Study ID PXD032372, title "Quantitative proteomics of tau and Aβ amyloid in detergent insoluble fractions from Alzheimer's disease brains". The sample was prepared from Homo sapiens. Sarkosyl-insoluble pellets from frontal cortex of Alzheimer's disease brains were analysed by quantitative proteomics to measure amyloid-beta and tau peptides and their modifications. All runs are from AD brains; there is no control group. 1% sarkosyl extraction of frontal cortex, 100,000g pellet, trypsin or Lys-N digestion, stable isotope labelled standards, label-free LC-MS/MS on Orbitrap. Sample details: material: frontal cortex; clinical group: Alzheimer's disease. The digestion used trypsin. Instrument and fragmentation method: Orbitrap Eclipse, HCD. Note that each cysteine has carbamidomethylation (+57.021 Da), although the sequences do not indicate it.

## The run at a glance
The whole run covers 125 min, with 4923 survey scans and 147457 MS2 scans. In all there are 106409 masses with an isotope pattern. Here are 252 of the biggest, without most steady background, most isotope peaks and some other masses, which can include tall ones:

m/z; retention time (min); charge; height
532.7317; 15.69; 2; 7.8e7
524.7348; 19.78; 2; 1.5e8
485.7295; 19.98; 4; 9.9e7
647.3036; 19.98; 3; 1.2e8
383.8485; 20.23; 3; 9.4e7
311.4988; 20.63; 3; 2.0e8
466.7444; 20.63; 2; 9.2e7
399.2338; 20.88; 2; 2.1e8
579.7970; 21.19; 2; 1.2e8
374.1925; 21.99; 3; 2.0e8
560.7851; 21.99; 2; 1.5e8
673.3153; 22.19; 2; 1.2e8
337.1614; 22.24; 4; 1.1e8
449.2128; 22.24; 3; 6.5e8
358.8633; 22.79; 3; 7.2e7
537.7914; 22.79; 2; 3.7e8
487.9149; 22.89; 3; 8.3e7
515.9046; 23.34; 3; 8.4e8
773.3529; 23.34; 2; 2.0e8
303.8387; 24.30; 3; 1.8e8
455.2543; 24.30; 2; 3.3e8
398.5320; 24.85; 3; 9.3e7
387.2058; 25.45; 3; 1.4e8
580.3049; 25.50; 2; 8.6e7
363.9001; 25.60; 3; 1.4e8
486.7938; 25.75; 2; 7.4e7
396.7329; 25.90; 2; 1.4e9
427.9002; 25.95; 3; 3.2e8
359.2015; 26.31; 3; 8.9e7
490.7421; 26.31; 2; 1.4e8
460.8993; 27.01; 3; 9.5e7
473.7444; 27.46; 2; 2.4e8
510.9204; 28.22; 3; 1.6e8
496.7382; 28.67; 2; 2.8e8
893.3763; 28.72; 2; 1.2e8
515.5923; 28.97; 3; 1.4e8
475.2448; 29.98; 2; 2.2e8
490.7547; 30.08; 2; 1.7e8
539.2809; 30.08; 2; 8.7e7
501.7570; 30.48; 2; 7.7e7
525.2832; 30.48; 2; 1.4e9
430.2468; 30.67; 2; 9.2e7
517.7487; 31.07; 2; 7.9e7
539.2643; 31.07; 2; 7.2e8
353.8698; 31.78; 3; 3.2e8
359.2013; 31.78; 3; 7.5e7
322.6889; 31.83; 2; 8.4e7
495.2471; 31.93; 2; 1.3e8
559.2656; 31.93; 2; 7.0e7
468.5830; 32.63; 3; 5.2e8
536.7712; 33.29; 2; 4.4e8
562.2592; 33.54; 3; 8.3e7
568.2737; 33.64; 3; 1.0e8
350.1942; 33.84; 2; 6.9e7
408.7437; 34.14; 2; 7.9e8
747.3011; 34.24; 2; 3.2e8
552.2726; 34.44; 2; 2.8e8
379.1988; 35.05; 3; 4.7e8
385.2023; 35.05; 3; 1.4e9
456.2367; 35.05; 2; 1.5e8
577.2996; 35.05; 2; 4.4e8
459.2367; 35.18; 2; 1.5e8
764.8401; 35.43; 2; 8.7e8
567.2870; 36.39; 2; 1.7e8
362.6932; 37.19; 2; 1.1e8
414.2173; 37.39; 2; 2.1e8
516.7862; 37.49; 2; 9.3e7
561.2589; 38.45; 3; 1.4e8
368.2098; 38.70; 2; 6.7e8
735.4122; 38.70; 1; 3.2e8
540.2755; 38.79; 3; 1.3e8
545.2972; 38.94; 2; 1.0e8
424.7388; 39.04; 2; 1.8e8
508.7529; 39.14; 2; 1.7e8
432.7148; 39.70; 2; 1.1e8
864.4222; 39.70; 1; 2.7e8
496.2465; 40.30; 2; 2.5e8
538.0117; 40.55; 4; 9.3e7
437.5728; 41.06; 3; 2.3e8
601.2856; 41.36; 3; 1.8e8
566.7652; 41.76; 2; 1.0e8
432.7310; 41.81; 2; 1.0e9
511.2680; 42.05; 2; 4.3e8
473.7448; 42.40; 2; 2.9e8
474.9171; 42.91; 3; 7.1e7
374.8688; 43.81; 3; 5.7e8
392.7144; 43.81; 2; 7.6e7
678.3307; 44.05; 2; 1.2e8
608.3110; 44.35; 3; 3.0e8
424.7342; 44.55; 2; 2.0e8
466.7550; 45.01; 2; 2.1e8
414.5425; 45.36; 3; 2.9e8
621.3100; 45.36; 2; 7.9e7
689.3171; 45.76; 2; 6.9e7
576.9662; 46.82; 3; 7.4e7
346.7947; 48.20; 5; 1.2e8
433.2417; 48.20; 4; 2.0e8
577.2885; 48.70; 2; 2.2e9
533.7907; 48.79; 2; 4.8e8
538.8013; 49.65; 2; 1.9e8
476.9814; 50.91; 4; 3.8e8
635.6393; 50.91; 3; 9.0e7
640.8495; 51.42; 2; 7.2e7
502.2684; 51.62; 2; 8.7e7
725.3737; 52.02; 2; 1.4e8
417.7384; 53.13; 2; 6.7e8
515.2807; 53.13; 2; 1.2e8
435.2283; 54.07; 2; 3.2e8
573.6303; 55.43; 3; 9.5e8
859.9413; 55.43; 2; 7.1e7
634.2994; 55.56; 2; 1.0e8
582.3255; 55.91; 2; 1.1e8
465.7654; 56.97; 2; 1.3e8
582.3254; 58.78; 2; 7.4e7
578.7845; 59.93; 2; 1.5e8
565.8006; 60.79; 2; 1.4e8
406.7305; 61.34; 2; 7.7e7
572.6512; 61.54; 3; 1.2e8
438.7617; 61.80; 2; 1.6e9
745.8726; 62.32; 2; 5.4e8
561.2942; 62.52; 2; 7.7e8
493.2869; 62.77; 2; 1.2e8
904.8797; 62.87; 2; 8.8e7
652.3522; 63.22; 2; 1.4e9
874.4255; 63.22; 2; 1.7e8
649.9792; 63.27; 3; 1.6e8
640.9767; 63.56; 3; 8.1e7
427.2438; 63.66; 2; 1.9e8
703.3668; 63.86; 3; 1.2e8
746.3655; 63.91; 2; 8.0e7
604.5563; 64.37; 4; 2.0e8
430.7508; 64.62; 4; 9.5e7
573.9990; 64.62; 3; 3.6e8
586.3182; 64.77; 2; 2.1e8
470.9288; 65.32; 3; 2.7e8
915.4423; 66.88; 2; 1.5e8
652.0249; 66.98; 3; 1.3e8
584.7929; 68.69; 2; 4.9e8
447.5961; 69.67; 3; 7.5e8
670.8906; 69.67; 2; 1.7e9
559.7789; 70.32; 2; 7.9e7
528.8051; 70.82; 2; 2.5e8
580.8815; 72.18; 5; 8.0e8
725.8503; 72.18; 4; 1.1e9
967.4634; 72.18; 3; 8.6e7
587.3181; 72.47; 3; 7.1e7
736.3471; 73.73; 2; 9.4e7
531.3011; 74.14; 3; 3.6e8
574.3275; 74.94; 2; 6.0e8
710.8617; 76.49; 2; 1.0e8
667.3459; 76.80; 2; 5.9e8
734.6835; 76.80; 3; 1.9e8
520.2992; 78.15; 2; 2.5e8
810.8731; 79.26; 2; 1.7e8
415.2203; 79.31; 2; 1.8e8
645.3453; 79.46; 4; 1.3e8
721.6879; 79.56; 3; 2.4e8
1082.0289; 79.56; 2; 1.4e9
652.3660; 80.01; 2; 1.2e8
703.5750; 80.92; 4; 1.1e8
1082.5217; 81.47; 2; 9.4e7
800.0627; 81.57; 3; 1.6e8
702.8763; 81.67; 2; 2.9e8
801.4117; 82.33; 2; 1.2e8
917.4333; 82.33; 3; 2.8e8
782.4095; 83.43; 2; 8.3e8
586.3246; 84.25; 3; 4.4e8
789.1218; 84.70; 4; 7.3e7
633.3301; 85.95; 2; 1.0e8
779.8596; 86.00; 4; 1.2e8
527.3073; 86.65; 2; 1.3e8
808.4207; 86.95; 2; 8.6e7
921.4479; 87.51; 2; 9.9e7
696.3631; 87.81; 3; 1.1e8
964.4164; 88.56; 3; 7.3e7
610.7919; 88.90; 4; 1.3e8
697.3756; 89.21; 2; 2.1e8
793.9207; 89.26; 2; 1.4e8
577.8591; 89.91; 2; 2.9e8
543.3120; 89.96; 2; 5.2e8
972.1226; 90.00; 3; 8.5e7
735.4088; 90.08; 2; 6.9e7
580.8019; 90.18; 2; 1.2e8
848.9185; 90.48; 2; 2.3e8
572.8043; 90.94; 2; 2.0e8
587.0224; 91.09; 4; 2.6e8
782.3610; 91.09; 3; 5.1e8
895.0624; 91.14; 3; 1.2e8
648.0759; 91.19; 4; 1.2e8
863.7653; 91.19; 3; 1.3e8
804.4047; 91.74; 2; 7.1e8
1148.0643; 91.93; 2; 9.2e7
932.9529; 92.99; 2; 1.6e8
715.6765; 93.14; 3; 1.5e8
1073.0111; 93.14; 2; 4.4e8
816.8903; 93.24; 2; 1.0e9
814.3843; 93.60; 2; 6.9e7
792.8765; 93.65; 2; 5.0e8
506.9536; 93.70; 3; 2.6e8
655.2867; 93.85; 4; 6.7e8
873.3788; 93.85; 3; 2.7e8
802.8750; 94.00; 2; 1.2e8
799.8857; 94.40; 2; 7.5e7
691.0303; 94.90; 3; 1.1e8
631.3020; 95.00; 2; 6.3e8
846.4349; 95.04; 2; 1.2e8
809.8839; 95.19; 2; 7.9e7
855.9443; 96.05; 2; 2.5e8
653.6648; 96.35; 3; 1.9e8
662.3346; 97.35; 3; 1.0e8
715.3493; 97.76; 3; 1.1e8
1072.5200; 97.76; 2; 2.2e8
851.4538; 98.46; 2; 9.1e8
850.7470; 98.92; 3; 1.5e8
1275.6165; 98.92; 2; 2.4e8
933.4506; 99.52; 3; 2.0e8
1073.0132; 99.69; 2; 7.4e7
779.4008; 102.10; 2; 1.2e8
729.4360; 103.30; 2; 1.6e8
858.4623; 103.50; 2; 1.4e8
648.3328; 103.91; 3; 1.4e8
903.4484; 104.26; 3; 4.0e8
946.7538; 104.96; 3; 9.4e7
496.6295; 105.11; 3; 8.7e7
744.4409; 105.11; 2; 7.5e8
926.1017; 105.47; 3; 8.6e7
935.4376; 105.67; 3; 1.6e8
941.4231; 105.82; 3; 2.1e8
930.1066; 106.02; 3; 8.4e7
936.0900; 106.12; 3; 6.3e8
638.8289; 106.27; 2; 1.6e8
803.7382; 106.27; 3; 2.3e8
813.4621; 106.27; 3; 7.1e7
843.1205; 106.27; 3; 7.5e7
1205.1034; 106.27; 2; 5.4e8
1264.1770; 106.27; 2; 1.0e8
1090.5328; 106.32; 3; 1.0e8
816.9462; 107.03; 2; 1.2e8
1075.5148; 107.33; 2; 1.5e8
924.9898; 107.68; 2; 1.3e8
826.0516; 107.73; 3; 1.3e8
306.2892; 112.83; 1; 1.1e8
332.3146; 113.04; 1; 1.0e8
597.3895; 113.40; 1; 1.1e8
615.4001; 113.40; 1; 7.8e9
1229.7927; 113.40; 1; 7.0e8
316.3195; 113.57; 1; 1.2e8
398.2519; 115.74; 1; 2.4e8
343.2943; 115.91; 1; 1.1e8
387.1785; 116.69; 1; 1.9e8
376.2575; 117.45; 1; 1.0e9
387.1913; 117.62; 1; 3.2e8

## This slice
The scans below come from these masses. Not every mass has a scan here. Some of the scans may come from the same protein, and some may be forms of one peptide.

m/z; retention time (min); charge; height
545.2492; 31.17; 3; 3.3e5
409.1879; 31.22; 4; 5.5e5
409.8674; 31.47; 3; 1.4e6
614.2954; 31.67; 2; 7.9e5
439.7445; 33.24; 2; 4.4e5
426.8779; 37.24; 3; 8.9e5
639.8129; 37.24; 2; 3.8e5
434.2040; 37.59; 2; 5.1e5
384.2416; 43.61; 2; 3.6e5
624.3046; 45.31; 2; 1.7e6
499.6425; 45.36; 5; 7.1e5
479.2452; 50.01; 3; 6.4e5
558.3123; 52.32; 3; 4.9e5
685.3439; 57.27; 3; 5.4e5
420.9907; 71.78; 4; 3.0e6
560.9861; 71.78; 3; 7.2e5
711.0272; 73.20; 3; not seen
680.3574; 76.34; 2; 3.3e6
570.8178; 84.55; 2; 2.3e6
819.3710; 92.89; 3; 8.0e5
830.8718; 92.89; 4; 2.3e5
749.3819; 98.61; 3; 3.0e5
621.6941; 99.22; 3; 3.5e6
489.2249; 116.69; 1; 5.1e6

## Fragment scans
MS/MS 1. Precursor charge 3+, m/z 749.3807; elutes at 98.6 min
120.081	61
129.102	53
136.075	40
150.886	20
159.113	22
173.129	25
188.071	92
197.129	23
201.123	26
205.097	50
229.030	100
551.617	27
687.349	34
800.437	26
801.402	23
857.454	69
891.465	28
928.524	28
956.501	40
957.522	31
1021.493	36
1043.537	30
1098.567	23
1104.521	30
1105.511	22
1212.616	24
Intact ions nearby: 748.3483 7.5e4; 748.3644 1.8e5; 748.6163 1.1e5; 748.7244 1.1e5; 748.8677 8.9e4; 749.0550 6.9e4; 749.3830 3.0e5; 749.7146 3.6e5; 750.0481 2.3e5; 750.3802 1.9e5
Call: KLGCEVLGVSVDSQFTHLAW
Match probability: 0.90
Source protein: Peroxiredoxin-2 (PRDX2, P32119)
Marked peaks:
- b8, 857.45
- imm(F), 120.08
- y1, 205.10
- b6, 687.35
- y9, 1104.52
- b10, 1043.54
- b7, 800.44
- b15-H2O++, 801.40

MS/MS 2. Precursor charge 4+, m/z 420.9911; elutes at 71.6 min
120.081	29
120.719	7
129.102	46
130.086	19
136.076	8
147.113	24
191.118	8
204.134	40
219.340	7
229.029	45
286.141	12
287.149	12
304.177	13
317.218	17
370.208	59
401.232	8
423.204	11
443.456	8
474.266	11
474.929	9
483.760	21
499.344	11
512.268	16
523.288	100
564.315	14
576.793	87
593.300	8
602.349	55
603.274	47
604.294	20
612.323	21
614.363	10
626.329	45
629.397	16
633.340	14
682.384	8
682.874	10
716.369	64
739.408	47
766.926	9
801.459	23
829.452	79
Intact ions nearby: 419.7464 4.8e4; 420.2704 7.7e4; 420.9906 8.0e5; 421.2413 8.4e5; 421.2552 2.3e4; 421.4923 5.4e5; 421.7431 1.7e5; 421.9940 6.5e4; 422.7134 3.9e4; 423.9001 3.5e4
Call: IFRPSDLIHGEVLGK
Match probability: 0.99
Source protein: LIM domain kinase 1 (LIMK1, P53667)
Marked peaks:
- y14+++, 523.29
- b7, 829.45
- b6, 716.37
- y7++, 370.21
- y6, 602.35
- y7, 739.41
- y1-H2O, 129.10
- y2, 204.13
- imm(F), 120.08
- y1, 147.11
- a7, 801.46
- y1-NH3, 130.09
- y3, 317.22
- b11++, 633.34
- int FR, 304.18
- int GEV, 286.14
- y13+++, 474.27
- b12++, 682.87
- int FRP, 401.23

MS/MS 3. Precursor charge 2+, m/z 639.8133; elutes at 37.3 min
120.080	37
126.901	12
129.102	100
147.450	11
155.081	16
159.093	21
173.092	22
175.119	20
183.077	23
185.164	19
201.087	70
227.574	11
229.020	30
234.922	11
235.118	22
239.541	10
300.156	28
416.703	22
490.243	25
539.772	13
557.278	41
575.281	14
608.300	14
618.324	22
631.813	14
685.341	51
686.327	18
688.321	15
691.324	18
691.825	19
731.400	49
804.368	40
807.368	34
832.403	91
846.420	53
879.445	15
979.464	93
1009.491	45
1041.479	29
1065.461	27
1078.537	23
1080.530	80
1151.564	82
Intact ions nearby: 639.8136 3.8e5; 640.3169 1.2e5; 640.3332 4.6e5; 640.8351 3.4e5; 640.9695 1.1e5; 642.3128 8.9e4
Call: EAVFFQSHSAR
Match probability: 0.99
Source protein: DNA-directed RNA polymerase II subunit RPB9 (POLR2I, P36954)
Marked peaks:
- y8, 979.46
- y7, 832.40
- b2, 201.09
- y6, 685.34
- y5, 557.28
- imm(F), 120.08
- b3, 300.16
- y8++, 490.24
- b2-H2O, 183.08
- y9, 1078.54
- y7++, 416.70
- a2, 173.09
- y1, 175.12
- y9++, 539.77
Looks chimeric with: KAAYDIEVNTR, charge 2, m/z 640.33; its peaks: y6 731.40, y8 1009.49, y9 1080.53, y10 1151.56

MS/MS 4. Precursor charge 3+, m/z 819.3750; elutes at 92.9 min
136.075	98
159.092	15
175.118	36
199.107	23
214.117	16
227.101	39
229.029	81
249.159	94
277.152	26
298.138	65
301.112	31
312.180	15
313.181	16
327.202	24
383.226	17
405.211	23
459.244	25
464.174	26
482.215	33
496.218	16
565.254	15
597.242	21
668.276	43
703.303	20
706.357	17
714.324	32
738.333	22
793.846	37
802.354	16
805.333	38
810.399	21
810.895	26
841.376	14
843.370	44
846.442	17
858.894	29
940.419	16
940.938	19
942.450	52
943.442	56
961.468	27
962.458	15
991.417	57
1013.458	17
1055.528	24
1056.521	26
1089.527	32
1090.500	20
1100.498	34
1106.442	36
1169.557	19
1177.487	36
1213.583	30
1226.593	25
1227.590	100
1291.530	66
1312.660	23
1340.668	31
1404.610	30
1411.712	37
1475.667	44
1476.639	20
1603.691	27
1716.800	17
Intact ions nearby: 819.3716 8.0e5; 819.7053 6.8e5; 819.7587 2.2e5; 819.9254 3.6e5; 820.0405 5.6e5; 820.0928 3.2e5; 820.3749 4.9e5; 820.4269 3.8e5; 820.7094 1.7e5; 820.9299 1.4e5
Call: IYDGQYLQALNADWHADCFR
Match probability: 0.99
Source protein: LIM domain kinase 1 (LIMK1, P53667)
Marked peaks:
- imm(Y), 136.08
- a2, 249.16
- y10, 1291.53
- y7, 991.42
- y12, 1475.67
- y5, 668.28
- y6, 805.33
- y13-NH3++, 793.85
- y8, 1106.44
- y1, 175.12
- y9, 1177.49
- y3, 482.22
- int DGQ, 301.11
- y11, 1404.61
- y14++, 858.89
- y13, 1603.69
- b2, 277.15
- int YDGQ, 464.17
- int QYL, 405.21
- y12++, 738.33
- y4, 597.24
- y18++, 1090.50
- y14, 1716.80
- y15++, 940.42
- y7++, 496.22
- y13++, 802.35
- imm(W), 159.09

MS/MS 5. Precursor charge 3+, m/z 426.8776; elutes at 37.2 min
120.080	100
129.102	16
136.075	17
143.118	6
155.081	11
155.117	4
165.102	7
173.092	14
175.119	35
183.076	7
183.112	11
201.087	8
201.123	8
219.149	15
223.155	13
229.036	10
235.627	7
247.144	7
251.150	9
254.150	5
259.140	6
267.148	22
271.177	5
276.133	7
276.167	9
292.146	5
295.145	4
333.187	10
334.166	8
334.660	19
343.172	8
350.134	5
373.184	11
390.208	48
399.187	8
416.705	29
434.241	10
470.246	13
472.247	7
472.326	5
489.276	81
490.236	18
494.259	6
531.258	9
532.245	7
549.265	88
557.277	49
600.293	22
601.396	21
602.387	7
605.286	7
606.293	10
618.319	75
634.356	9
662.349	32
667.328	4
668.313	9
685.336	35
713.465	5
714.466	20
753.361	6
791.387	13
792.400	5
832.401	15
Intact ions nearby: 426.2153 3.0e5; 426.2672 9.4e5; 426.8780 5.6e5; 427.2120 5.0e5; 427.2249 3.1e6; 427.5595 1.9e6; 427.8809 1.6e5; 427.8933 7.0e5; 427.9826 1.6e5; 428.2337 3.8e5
Same neutral mass as scan 3, in a different charge state and at about the same time. The peaks in common include that scan's b2, y1, y5, y6, y7, y7++ and y8++.
Call: EAVFFQSHSAR
Match probability: 0.99
Source protein: DNA-directed RNA polymerase II subunit RPB9 (POLR2I, P36954)
Marked peaks:
- imm(F), 120.08
- y5, 557.28
- y1, 175.12
- y6, 685.34
- y7++, 416.71
- y6-NH3++, 334.66
- y8++, 490.24
- y7, 832.40
- a2, 173.09
- y4, 470.25
- y3, 333.19
- y9-NH3++, 531.26
- y6-NH3, 668.31
- y6++, 343.17
- b2, 201.09
- y6-H2O++, 334.17
- b2-H2O, 183.08
- y4++, 235.63
- y6-H2O, 667.33
Looks chimeric with: KAAYDIEVNTR, charge 3, m/z 427.23; its peaks: b3 271.18, y2 276.17, y3 390.21, b4 434.24, y4 489.28, b5 549.27, y5 618.32, b6 662.35, b7 791.39

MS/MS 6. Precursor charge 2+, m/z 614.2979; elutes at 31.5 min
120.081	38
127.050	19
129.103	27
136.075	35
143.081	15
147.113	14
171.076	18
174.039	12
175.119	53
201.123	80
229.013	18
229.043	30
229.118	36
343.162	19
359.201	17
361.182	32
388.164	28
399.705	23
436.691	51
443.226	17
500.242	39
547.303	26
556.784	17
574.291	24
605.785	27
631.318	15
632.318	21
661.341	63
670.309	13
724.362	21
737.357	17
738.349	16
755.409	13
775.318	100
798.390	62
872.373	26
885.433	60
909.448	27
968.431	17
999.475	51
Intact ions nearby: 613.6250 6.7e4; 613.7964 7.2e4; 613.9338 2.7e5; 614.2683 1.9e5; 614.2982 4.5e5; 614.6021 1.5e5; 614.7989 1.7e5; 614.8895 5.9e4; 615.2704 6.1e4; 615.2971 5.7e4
Call: DLNSHNCLVR
Match probability: 0.99
Source protein: LIM domain kinase 1 (LIMK1, P53667)
Marked peaks:
- a2, 201.12
- y5, 661.34
- y7, 885.43
- y1, 175.12
- y8, 999.48
- y8++, 500.24
- b2, 229.12
- int NCL, 388.16
- parent-NH3++, 605.79
- y4, 547.30
- y6++, 399.71
- b3, 343.16
- y9++, 556.78
- y7++, 443.23
Looks chimeric with: KGQPGYPSSAEYSQPSR, charge 3, m/z 613.63; its peaks: y3 359.20, y5 574.29, b6 631.32, y6 737.36

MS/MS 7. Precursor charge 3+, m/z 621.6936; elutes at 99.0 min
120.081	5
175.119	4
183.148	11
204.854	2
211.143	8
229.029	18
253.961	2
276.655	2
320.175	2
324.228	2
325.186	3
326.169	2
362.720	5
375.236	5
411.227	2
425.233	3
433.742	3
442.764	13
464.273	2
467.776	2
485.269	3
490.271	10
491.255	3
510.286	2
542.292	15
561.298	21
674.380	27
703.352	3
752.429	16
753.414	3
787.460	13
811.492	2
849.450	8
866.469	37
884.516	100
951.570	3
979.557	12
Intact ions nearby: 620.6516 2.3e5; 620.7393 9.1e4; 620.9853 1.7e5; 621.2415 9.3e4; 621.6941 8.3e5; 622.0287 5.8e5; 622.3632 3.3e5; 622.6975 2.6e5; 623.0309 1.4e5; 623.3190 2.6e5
Call: KEGGLGPLNIPLLADVTR
Match probability: 0.99
Source protein: Peroxiredoxin-2 (PRDX2, P32119)
Marked peaks:
- y8, 884.52
- b9, 866.47
- y6, 674.38
- y5, 561.30
- b8, 752.43
- b6, 542.29
- y7, 787.46
- y8++, 442.76
- b10, 979.56
- int PL-CO, 183.15
- y4, 490.27
- b9-NH3, 849.45
- int PL, 211.14
- y3, 375.24
- y1, 175.12
- int PLN, 325.19
- b9++, 433.74
- b5, 485.27
- b9-NH3++, 425.23
- int IPL, 324.23
- b7++, 320.18

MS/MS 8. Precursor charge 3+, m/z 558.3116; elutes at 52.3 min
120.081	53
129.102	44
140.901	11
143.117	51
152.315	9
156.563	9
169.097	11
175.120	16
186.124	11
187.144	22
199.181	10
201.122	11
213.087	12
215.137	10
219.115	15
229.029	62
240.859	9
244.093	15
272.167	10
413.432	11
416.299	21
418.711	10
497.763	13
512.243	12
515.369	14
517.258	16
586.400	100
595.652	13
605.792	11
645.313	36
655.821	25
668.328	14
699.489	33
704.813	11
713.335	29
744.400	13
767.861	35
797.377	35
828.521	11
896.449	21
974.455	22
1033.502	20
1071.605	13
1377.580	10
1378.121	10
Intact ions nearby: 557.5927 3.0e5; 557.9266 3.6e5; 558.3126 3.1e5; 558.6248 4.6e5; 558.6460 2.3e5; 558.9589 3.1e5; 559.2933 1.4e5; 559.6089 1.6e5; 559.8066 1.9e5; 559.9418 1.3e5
Call: GKESSIENEIAVLRK
Match probability: 0.99
Source protein: Calcium/calmodulin-dependent protein kinase type 1D (CAMK1D, Q8IU85)
Marked peaks:
- y5, 586.40
- y1-H2O, 129.10
- y6, 699.49
- b7-H2O, 713.34
- b9, 974.46
- y3, 416.30
- y4, 515.37
- y9, 1071.61
- y13++, 744.40
- y7, 828.52
- b2-NH3, 169.10
- b2, 186.12

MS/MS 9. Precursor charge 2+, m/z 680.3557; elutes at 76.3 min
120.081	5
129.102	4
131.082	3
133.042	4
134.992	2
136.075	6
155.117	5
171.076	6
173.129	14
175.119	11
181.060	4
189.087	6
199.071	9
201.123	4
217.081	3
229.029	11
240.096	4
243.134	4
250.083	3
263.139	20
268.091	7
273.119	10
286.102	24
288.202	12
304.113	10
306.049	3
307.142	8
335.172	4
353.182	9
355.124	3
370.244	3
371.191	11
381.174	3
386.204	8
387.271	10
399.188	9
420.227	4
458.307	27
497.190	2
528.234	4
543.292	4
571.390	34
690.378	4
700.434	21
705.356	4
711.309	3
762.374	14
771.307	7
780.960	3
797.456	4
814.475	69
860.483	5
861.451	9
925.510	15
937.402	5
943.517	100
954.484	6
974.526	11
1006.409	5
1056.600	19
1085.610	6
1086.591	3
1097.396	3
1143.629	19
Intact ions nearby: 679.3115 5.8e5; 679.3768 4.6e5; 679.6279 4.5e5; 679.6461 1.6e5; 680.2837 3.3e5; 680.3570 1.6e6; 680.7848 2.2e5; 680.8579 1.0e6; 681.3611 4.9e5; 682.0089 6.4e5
Call: ESSIENEIAVLR
Match probability: 0.99
Source protein: Calcium/calmodulin-dependent protein kinase type 1D (CAMK1D, Q8IU85)
Marked peaks:
- y8, 943.52
- y7, 814.48
- y5, 571.39
- y4, 458.31
- b3-H2O, 286.10
- y6, 700.43
- y9, 1056.60
- y10, 1143.63
- y8-H2O, 925.51
- int SI-CO, 173.13
- y2, 288.20
- y1, 175.12
- y3, 387.27
- b3, 304.11
- b2-H2O, 199.07
- b4-H2O, 399.19
- b7-H2O, 771.31
- a2, 189.09
- y7-NH3, 797.46
- int IE, 243.13
- int SI, 201.12
- b2, 217.08
- y3-NH3, 370.24

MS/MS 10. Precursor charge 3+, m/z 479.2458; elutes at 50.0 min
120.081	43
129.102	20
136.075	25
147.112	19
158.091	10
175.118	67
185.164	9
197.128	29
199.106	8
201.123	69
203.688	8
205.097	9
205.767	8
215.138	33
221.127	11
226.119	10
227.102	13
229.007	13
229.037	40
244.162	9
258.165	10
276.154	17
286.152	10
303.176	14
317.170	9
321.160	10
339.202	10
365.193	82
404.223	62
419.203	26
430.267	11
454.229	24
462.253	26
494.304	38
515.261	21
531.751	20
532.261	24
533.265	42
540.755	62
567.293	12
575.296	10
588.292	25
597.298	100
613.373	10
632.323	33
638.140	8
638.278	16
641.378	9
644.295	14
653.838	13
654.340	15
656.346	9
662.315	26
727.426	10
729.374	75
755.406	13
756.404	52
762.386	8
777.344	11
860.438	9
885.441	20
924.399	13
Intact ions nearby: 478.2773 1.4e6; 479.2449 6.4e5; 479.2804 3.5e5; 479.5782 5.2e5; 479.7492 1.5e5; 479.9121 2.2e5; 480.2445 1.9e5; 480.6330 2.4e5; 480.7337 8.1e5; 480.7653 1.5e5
Call: ELIRFDEETQR
Match probability: 0.90
Source protein: LIM domain kinase 1 (LIMK1, P53667)
Marked peaks:
- y9++, 597.30
- y1, 175.12
- y3, 404.22
- y8++, 540.76
- b6-H2O, 756.40
- imm(F), 120.08
- y4, 533.27
- b4-H2O, 494.30
- a2, 215.14
- int RFD, 419.20
- y9-H2O++, 588.29
- b7-H2O, 885.44
- y8-H2O++, 531.75
- y10++ isotope, 654.34
- y5-H2O, 644.30
- y2, 303.18
- y7, 924.40
- y10++, 653.84
- y1-NH3, 158.09
- y2-NH3, 286.15
- b5-H2O, 641.38

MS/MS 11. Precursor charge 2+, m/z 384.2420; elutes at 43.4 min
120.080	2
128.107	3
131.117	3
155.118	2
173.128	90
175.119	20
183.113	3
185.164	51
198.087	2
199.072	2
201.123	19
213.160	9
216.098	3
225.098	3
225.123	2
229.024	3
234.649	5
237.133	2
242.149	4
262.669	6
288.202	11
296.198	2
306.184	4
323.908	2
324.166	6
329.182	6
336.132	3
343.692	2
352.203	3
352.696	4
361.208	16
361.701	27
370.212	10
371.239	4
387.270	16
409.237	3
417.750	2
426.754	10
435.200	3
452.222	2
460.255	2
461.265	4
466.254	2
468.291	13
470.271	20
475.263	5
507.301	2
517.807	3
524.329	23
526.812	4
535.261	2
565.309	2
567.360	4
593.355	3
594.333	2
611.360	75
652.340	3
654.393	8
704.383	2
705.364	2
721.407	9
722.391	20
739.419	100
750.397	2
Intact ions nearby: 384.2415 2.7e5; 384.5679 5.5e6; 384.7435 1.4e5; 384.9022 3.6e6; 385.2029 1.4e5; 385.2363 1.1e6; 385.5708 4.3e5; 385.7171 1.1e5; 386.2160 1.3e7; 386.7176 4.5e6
Call: ISVPPVR
Match probability: 0.98
Source protein: Dihydropyrimidinase-related protein 4 (DPYSL4, O14531)
Marked peaks:
- a2, 173.13
- y1, 175.12
- b2, 201.12
- y4, 468.29
- y6, 654.39
- y4++, 234.65
- y5, 567.36
- y3, 371.24
- b2-H2O, 183.11
Looks chimeric with: VLSIQSHVIR, charge 3, m/z 384.57; its peaks: b2 213.16, y2 288.20, y3 387.27, y4 524.33, y5 611.36, y6 739.42

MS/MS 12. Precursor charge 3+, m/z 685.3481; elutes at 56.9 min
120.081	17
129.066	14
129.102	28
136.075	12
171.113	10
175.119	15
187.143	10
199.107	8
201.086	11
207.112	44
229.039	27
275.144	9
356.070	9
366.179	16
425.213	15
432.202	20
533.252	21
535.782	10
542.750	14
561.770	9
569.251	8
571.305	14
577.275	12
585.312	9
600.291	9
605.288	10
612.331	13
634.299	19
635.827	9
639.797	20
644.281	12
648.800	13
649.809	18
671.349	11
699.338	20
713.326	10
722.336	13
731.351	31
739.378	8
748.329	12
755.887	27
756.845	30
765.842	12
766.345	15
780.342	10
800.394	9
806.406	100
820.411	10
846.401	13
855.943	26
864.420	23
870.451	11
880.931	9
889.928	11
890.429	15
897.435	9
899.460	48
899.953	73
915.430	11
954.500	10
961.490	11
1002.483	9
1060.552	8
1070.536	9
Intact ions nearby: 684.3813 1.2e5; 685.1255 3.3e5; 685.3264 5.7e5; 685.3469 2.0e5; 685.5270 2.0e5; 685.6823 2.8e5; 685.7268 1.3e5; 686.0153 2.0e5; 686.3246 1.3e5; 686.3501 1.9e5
Call: AGQSVTIVAQYRPEEYSR
Match probability: 0.99
Source protein: Disks large homolog 3 (DLG3, Q92796)
Marked peaks:
- y13++, 806.41
- y15++, 899.46
- y12++, 755.89
- y14++, 855.94
- y11++, 699.34
- y10++, 649.81
- y1, 175.12
- y3, 425.21
- b2, 129.07
- imm(Y), 136.08
- y9-H2O++, 605.29
Looks chimeric with: SFSSGLHHSLSSSESLPGSPTHSLSPSPTTPCR, charge 5, m/z 685.13; its peaks: y3 432.20, y4 533.25, y5 634.30, y6 731.35, y8 915.43

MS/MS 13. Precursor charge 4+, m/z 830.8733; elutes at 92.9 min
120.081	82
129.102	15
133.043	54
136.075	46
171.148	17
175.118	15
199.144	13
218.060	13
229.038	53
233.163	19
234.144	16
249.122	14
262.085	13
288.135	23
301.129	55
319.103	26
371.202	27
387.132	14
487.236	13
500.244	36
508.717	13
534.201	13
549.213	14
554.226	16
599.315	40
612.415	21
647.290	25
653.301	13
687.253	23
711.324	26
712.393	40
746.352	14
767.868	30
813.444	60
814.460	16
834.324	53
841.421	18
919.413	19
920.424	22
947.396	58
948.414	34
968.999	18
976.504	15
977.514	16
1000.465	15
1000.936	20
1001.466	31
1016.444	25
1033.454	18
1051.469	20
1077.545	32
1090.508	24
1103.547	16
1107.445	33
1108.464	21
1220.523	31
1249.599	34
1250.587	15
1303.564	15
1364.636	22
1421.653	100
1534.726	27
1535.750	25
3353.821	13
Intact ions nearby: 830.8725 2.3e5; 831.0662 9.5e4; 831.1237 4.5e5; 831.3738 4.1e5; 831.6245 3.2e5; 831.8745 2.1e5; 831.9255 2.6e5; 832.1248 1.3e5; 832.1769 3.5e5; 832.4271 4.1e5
Call: YHPECFICLTCGTFIGDGDTYTLVEHSK
Match probability: 0.99
Source protein: LIM domain kinase 1 (LIMK1, P53667)
Marked peaks:
- y13, 1421.65
- imm(F), 120.08
- y7, 813.44
- b7, 947.40
- b2, 301.13
- imm(C(cam)), 133.04
- b6, 834.32
- imm(Y), 136.08
- y5, 599.32
- y6, 712.39
- y4, 500.24
- y11, 1249.60
- b8, 1107.45
- y9, 1077.55
- b9, 1220.52
- y14++, 767.87
- y3, 371.20
- y14, 1534.73
- int TCG, 319.10
- y13++, 711.32
- b5, 687.25
- y12, 1364.64
- y17++, 920.42
- a7, 919.41
- y15++, 841.42
- y2, 234.14
- y8 isotope, 977.51
- b8++, 554.23
- y18++, 1000.47
- y1-H2O, 129.10
- y8, 976.50
- b10-H2O, 1303.56
- int PEC, 387.13
- int TF, 249.12
- int PECF, 534.20
- int CG, 218.06
- int TC, 262.09

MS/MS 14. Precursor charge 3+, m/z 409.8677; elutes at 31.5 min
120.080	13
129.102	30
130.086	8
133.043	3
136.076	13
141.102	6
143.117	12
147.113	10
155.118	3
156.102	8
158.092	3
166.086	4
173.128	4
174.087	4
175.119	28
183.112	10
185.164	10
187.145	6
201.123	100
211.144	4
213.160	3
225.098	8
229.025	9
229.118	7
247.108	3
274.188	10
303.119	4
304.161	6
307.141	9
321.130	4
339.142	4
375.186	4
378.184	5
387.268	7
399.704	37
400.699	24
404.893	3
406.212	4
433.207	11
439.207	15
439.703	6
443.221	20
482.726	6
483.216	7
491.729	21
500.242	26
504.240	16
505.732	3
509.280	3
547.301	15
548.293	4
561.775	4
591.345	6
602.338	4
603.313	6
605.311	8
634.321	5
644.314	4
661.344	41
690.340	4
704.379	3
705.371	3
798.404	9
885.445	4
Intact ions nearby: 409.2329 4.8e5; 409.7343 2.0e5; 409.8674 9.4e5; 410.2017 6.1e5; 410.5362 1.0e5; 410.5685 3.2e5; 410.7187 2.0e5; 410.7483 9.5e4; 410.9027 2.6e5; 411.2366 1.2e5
Same neutral mass as scan 6, in a different charge state and at about the same time. Shared peaks include that scan's b2, y1, y4, y5, y6++, y7++ and y8++.
Call: DLNSHNCLVR
Match probability: 0.99
Source protein: LIM domain kinase 1 (LIMK1, P53667)
Marked peaks:
- a2, 201.12
- y5, 661.34
- y6++, 399.70
- y1, 175.12
- y8++, 500.24
- y8-NH3++, 491.73
- y7++, 443.22
- y4, 547.30
- y2, 274.19
- int LV-CO, 185.16
- y6, 798.40
- int SH, 225.10
- b2, 229.12
- y3, 387.27
- int NSH-H2O, 321.13
- y5-NH3, 644.31
- int NSH, 339.14
- int LV, 213.16
- y1-NH3, 158.09
- imm(C(cam)), 133.04

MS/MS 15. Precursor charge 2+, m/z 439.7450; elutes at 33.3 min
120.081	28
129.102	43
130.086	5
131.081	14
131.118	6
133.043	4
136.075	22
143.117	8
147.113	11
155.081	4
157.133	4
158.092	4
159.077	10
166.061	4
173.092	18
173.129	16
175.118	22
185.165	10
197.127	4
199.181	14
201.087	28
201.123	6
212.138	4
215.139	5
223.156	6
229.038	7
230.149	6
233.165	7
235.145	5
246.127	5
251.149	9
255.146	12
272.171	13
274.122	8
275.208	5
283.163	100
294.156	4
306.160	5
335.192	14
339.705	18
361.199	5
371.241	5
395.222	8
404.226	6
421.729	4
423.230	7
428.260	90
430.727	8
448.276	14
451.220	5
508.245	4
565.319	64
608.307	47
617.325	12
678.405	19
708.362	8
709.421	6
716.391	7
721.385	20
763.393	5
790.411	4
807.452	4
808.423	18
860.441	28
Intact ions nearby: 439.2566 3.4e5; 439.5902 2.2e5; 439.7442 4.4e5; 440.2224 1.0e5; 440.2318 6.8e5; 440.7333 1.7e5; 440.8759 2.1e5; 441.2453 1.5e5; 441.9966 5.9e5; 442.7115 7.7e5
Call: AEIHGVPR
Match probability: 0.99
Source protein: Dihydropyrimidinase-related protein 4 (DPYSL4, O14531)
Marked peaks:
- y5++, 283.16
- y4, 428.26
- y5, 565.32
- b2, 201.09
- y1, 175.12
- y6, 678.41
- y6++, 339.71
- a2, 173.09
- y2, 272.17
- y2-NH3, 255.15
- int IH, 251.15
- y7-H2O++, 395.22
- y7++, 404.23
- int IH-CO, 223.16
- y3, 371.24
- int VP, 197.13
- int HGV, 294.16
- y7, 807.45
- y1-NH3, 158.09

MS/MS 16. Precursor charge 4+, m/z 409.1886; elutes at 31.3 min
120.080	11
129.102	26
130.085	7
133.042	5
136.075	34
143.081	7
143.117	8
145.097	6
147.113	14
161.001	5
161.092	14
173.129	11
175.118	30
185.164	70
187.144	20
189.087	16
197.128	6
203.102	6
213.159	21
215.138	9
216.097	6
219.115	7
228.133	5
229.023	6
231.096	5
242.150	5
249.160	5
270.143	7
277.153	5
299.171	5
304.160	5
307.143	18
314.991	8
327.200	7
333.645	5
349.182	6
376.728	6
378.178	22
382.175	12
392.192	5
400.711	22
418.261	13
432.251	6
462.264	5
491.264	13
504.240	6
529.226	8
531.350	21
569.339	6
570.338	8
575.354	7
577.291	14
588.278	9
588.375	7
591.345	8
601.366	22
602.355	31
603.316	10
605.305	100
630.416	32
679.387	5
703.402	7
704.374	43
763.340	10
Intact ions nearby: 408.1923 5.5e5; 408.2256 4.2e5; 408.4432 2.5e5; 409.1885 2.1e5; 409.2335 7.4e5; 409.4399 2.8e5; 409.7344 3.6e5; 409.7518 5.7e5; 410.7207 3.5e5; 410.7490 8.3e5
Call: LYYVCTAPHCGHR
Match probability: 0.90
Source protein: DNA-directed RNA polymerase II subunit RPB9 (POLR2I, P36954)
Marked peaks:
- imm(Y), 136.08
- y1, 175.12
- y6++, 382.18
- y6, 763.34
- y4, 529.23
- b2, 277.15
- imm(C(cam)), 133.04
- a2, 249.16
- y5++, 333.65

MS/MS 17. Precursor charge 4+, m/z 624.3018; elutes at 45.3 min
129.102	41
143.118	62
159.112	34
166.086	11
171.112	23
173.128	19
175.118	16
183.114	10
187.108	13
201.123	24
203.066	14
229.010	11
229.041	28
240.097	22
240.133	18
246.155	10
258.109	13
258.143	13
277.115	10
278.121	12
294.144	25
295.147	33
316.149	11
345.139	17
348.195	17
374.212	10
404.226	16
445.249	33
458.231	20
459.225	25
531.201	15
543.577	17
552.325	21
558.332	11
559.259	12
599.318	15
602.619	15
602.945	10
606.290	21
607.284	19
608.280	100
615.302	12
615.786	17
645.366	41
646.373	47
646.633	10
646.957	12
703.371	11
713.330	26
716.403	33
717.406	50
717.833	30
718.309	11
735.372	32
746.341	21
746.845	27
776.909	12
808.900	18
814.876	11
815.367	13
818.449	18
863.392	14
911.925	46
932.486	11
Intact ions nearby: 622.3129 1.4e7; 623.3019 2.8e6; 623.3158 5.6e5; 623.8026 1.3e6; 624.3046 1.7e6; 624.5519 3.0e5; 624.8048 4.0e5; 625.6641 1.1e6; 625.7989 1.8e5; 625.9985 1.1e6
Call: GLSVSIDPPHGPPGCGTEHSHTVR
Match probability: 0.90
Source protein: LIM domain kinase 1 (LIMK1, P53667)
Marked peaks:
- y17+++, 608.28
- a2, 143.12
- y17++, 911.93
- y13++, 717.83
- y14++ isotope, 746.85
- y20+++, 713.33
- b2, 171.11
- y14++, 746.34
- b3-H2O, 240.13
- y15+++, 543.58
- y1, 175.12
- y5, 599.32
- y16++, 863.39
- b3, 258.14
- int SID, 316.15
- y15++, 814.88
- y18+++, 646.63

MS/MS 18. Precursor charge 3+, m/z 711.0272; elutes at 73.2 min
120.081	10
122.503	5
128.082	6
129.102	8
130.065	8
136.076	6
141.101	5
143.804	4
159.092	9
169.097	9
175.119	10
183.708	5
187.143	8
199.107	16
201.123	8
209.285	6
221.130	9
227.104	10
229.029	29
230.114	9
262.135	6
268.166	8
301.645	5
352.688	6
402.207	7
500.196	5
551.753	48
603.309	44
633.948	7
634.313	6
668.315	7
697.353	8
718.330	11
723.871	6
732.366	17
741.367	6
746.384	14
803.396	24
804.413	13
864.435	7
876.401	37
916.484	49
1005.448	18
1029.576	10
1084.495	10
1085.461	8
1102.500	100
Call: AVGKDNFALIPEGTN(deam)GIEER
Match probability: 0.90
Source protein: Dihydropyrimidinase-related protein 4 (DPYSL4, O14531)
Marked peaks:
- y10, 1102.50
- b9, 916.48
- y10++, 551.75
- y5, 603.31
- y8, 876.40
- b8, 803.40
- y9, 1005.45
- b7, 732.37
- int PE-CO, 199.11
- y6, 718.33
- int PE, 227.10
- y10-H2O, 1084.50
- imm(F), 120.08
- y1, 175.12
- b10, 1029.58
- y10-NH3, 1085.46
- b8++, 402.21
- int PEGTN(deam), 500.20

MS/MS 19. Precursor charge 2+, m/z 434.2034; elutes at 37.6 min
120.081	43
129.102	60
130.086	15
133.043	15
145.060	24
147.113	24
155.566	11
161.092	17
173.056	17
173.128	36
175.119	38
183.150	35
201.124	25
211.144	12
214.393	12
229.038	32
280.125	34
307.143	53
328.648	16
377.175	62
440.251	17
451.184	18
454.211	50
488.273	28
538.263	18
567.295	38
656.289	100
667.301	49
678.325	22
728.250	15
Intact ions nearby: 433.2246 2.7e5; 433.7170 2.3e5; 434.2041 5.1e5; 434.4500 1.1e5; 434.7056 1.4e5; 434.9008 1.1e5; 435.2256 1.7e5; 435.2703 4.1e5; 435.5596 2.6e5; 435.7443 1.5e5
Call: DGQLFCK
Match probability: 0.99
Source protein: LIM domain kinase 1 (LIMK1, P53667)
Marked peaks:
- y1-H2O, 129.10
- y2, 307.14
- y3, 454.21
- imm(F), 120.08
- y4, 567.30
- a2, 145.06
- y1, 147.11
- y5-NH3, 678.33
- b2, 173.06
- imm(C(cam)), 133.04
- y1-NH3, 130.09

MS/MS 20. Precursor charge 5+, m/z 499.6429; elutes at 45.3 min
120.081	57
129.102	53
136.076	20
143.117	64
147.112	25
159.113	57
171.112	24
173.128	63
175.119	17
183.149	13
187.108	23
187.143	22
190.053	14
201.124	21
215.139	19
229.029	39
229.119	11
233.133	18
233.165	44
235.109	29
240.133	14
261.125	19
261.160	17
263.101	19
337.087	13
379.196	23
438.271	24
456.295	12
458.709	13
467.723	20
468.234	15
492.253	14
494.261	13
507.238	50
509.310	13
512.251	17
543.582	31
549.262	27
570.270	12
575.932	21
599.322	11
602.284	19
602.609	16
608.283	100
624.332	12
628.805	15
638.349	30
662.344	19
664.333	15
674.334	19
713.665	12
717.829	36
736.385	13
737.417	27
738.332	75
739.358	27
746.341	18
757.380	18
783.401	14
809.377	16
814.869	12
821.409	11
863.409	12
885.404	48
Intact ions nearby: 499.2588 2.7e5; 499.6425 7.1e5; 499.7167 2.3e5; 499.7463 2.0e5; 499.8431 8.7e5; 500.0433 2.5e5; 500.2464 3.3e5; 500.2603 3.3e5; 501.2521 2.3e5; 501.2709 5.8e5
The same neutral mass as scan 17, at another charge and at about the same time. The peaks in common include scan 17's b2, y1, y5, y13++, y14++, y15++, y15+++ and y17+++.
Call: GLSVSIDPPHGPPGCGTEHSHTVR
Match probability: 0.90
Source protein: LIM domain kinase 1 (LIMK1, P53667)
Marked peaks:
- y17+++, 608.28
- a2, 143.12
- y13++, 717.83
- y15+++, 543.58
- b2, 171.11
- y16+++, 575.93
- y14++, 746.34
- y1, 175.12
- y9++, 512.25
- b3-H2O, 240.13
- y6, 736.39
- y15++, 814.87
- y5, 599.32
Looks chimeric with: DFVEAPPPK, charge 2, m/z 500.26; its peaks: y1 147.11, b2 263.10, y4 438.27, y5 509.31, y6 638.35, y7 737.42

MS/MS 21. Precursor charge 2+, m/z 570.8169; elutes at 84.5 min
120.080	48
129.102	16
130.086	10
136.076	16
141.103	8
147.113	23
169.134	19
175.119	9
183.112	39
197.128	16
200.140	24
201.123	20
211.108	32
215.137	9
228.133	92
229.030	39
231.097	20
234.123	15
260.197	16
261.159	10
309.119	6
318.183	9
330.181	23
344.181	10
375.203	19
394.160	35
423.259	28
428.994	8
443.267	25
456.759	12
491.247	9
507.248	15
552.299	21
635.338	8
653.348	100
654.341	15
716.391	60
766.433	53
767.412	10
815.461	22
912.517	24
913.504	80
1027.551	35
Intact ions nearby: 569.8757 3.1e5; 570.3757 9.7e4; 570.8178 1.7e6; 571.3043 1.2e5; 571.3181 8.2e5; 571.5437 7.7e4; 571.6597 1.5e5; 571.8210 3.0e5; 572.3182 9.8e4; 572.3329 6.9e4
Call: LNFITEYIK
Match probability: 0.99
Source protein: LIM domain kinase 1 (LIMK1, P53667)
Marked peaks:
- y5, 653.35
- b2, 228.13
- y7, 913.50
- y6, 766.43
- imm(F), 120.08
- int TEY, 394.16
- y8, 1027.55
- b2-NH3, 211.11
- y3, 423.26
- a2, 200.14
- y1, 147.11
- y4, 552.30
- int TE, 231.10
- b3, 375.20
- int IT-H2O, 197.13
- imm(Y), 136.08
- y2, 260.20
- y1-H2O, 129.10
- int ITEY, 507.25
- y1-NH3, 130.09
- int ITE, 344.18
- int FI, 261.16
- int FITE, 491.25
- int IT, 215.14
- y5-H2O, 635.34

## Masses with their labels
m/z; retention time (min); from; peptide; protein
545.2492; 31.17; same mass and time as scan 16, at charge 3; LYYVCTAPHCGHR; POLR2I
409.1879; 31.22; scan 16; LYYVCTAPHCGHR; POLR2I
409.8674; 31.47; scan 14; DLNSHNCLVR; LIMK1
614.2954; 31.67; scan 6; DLNSHNCLVR; LIMK1
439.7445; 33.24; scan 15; AEIHGVPR; DPYSL4
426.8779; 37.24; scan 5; EAVFFQSHSAR; POLR2I
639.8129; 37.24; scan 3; EAVFFQSHSAR; POLR2I
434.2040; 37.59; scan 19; DGQLFCK; LIMK1
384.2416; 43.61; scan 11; ISVPPVR; DPYSL4
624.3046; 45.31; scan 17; GLSVSIDPPHGPPGCGTEHSHTVR; LIMK1
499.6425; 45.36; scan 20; GLSVSIDPPHGPPGCGTEHSHTVR; LIMK1
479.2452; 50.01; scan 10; ELIRFDEETQR; LIMK1
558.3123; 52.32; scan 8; GKESSIENEIAVLRK; CAMK1D
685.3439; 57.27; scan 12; AGQSVTIVAQYRPEEYSR; DLG3
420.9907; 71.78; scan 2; IFRPSDLIHGEVLGK; LIMK1
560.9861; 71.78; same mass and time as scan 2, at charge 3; IFRPSDLIHGEVLGK; LIMK1
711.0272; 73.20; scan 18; AVGKDNFALIPEGTN(deam)GIEER; DPYSL4
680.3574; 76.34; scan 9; ESSIENEIAVLR; CAMK1D
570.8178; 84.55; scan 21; LNFITEYIK; LIMK1
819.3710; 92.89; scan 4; IYDGQYLQALNADWHADCFR; LIMK1
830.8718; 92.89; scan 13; YHPECFICLTCGTFIGDGDTYTLVEHSK; LIMK1
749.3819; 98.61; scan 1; KLGCEVLGVSVDSQFTHLAW; PRDX2
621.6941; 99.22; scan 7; KEGGLGPLNIPLLADVTR; PRDX2
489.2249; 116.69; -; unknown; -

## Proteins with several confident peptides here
- Scans 1 and 7: 2 peptides of Peroxiredoxin-2 (PRDX2, P32119). These scans cover residues 67-86 and 92-109 of its 198 residues.
- Scans 2, 4, 6, 10, 13, 14, 17, 19, 20 and 21: 8 peptides of LIM domain kinase 1 (LIMK1, P53667). These scans cover residues 32-51, 67-73, 104-131, 177-200, 333-347, 369-379, 409-417 and 460-469 of its 647 residues.
- Scans 3, 5 and 16: 2 peptides of DNA-directed RNA polymerase II subunit RPB9 (POLR2I, P36954). These scans cover residues 93-103 and 110-122 of its 125 residues.
- Scans 8 and 9: 2 peptides of Calcium/calmodulin-dependent protein kinase type 1D (CAMK1D, Q8IU85). These scans cover residues 61-75 of its 385 residues.
- Scans 11, 15 and 18: 3 peptides of Dihydropyrimidinase-related protein 4 (DPYSL4, O14531). These scans cover residues 342-361, 489-496 and 526-532 of its 572 residues.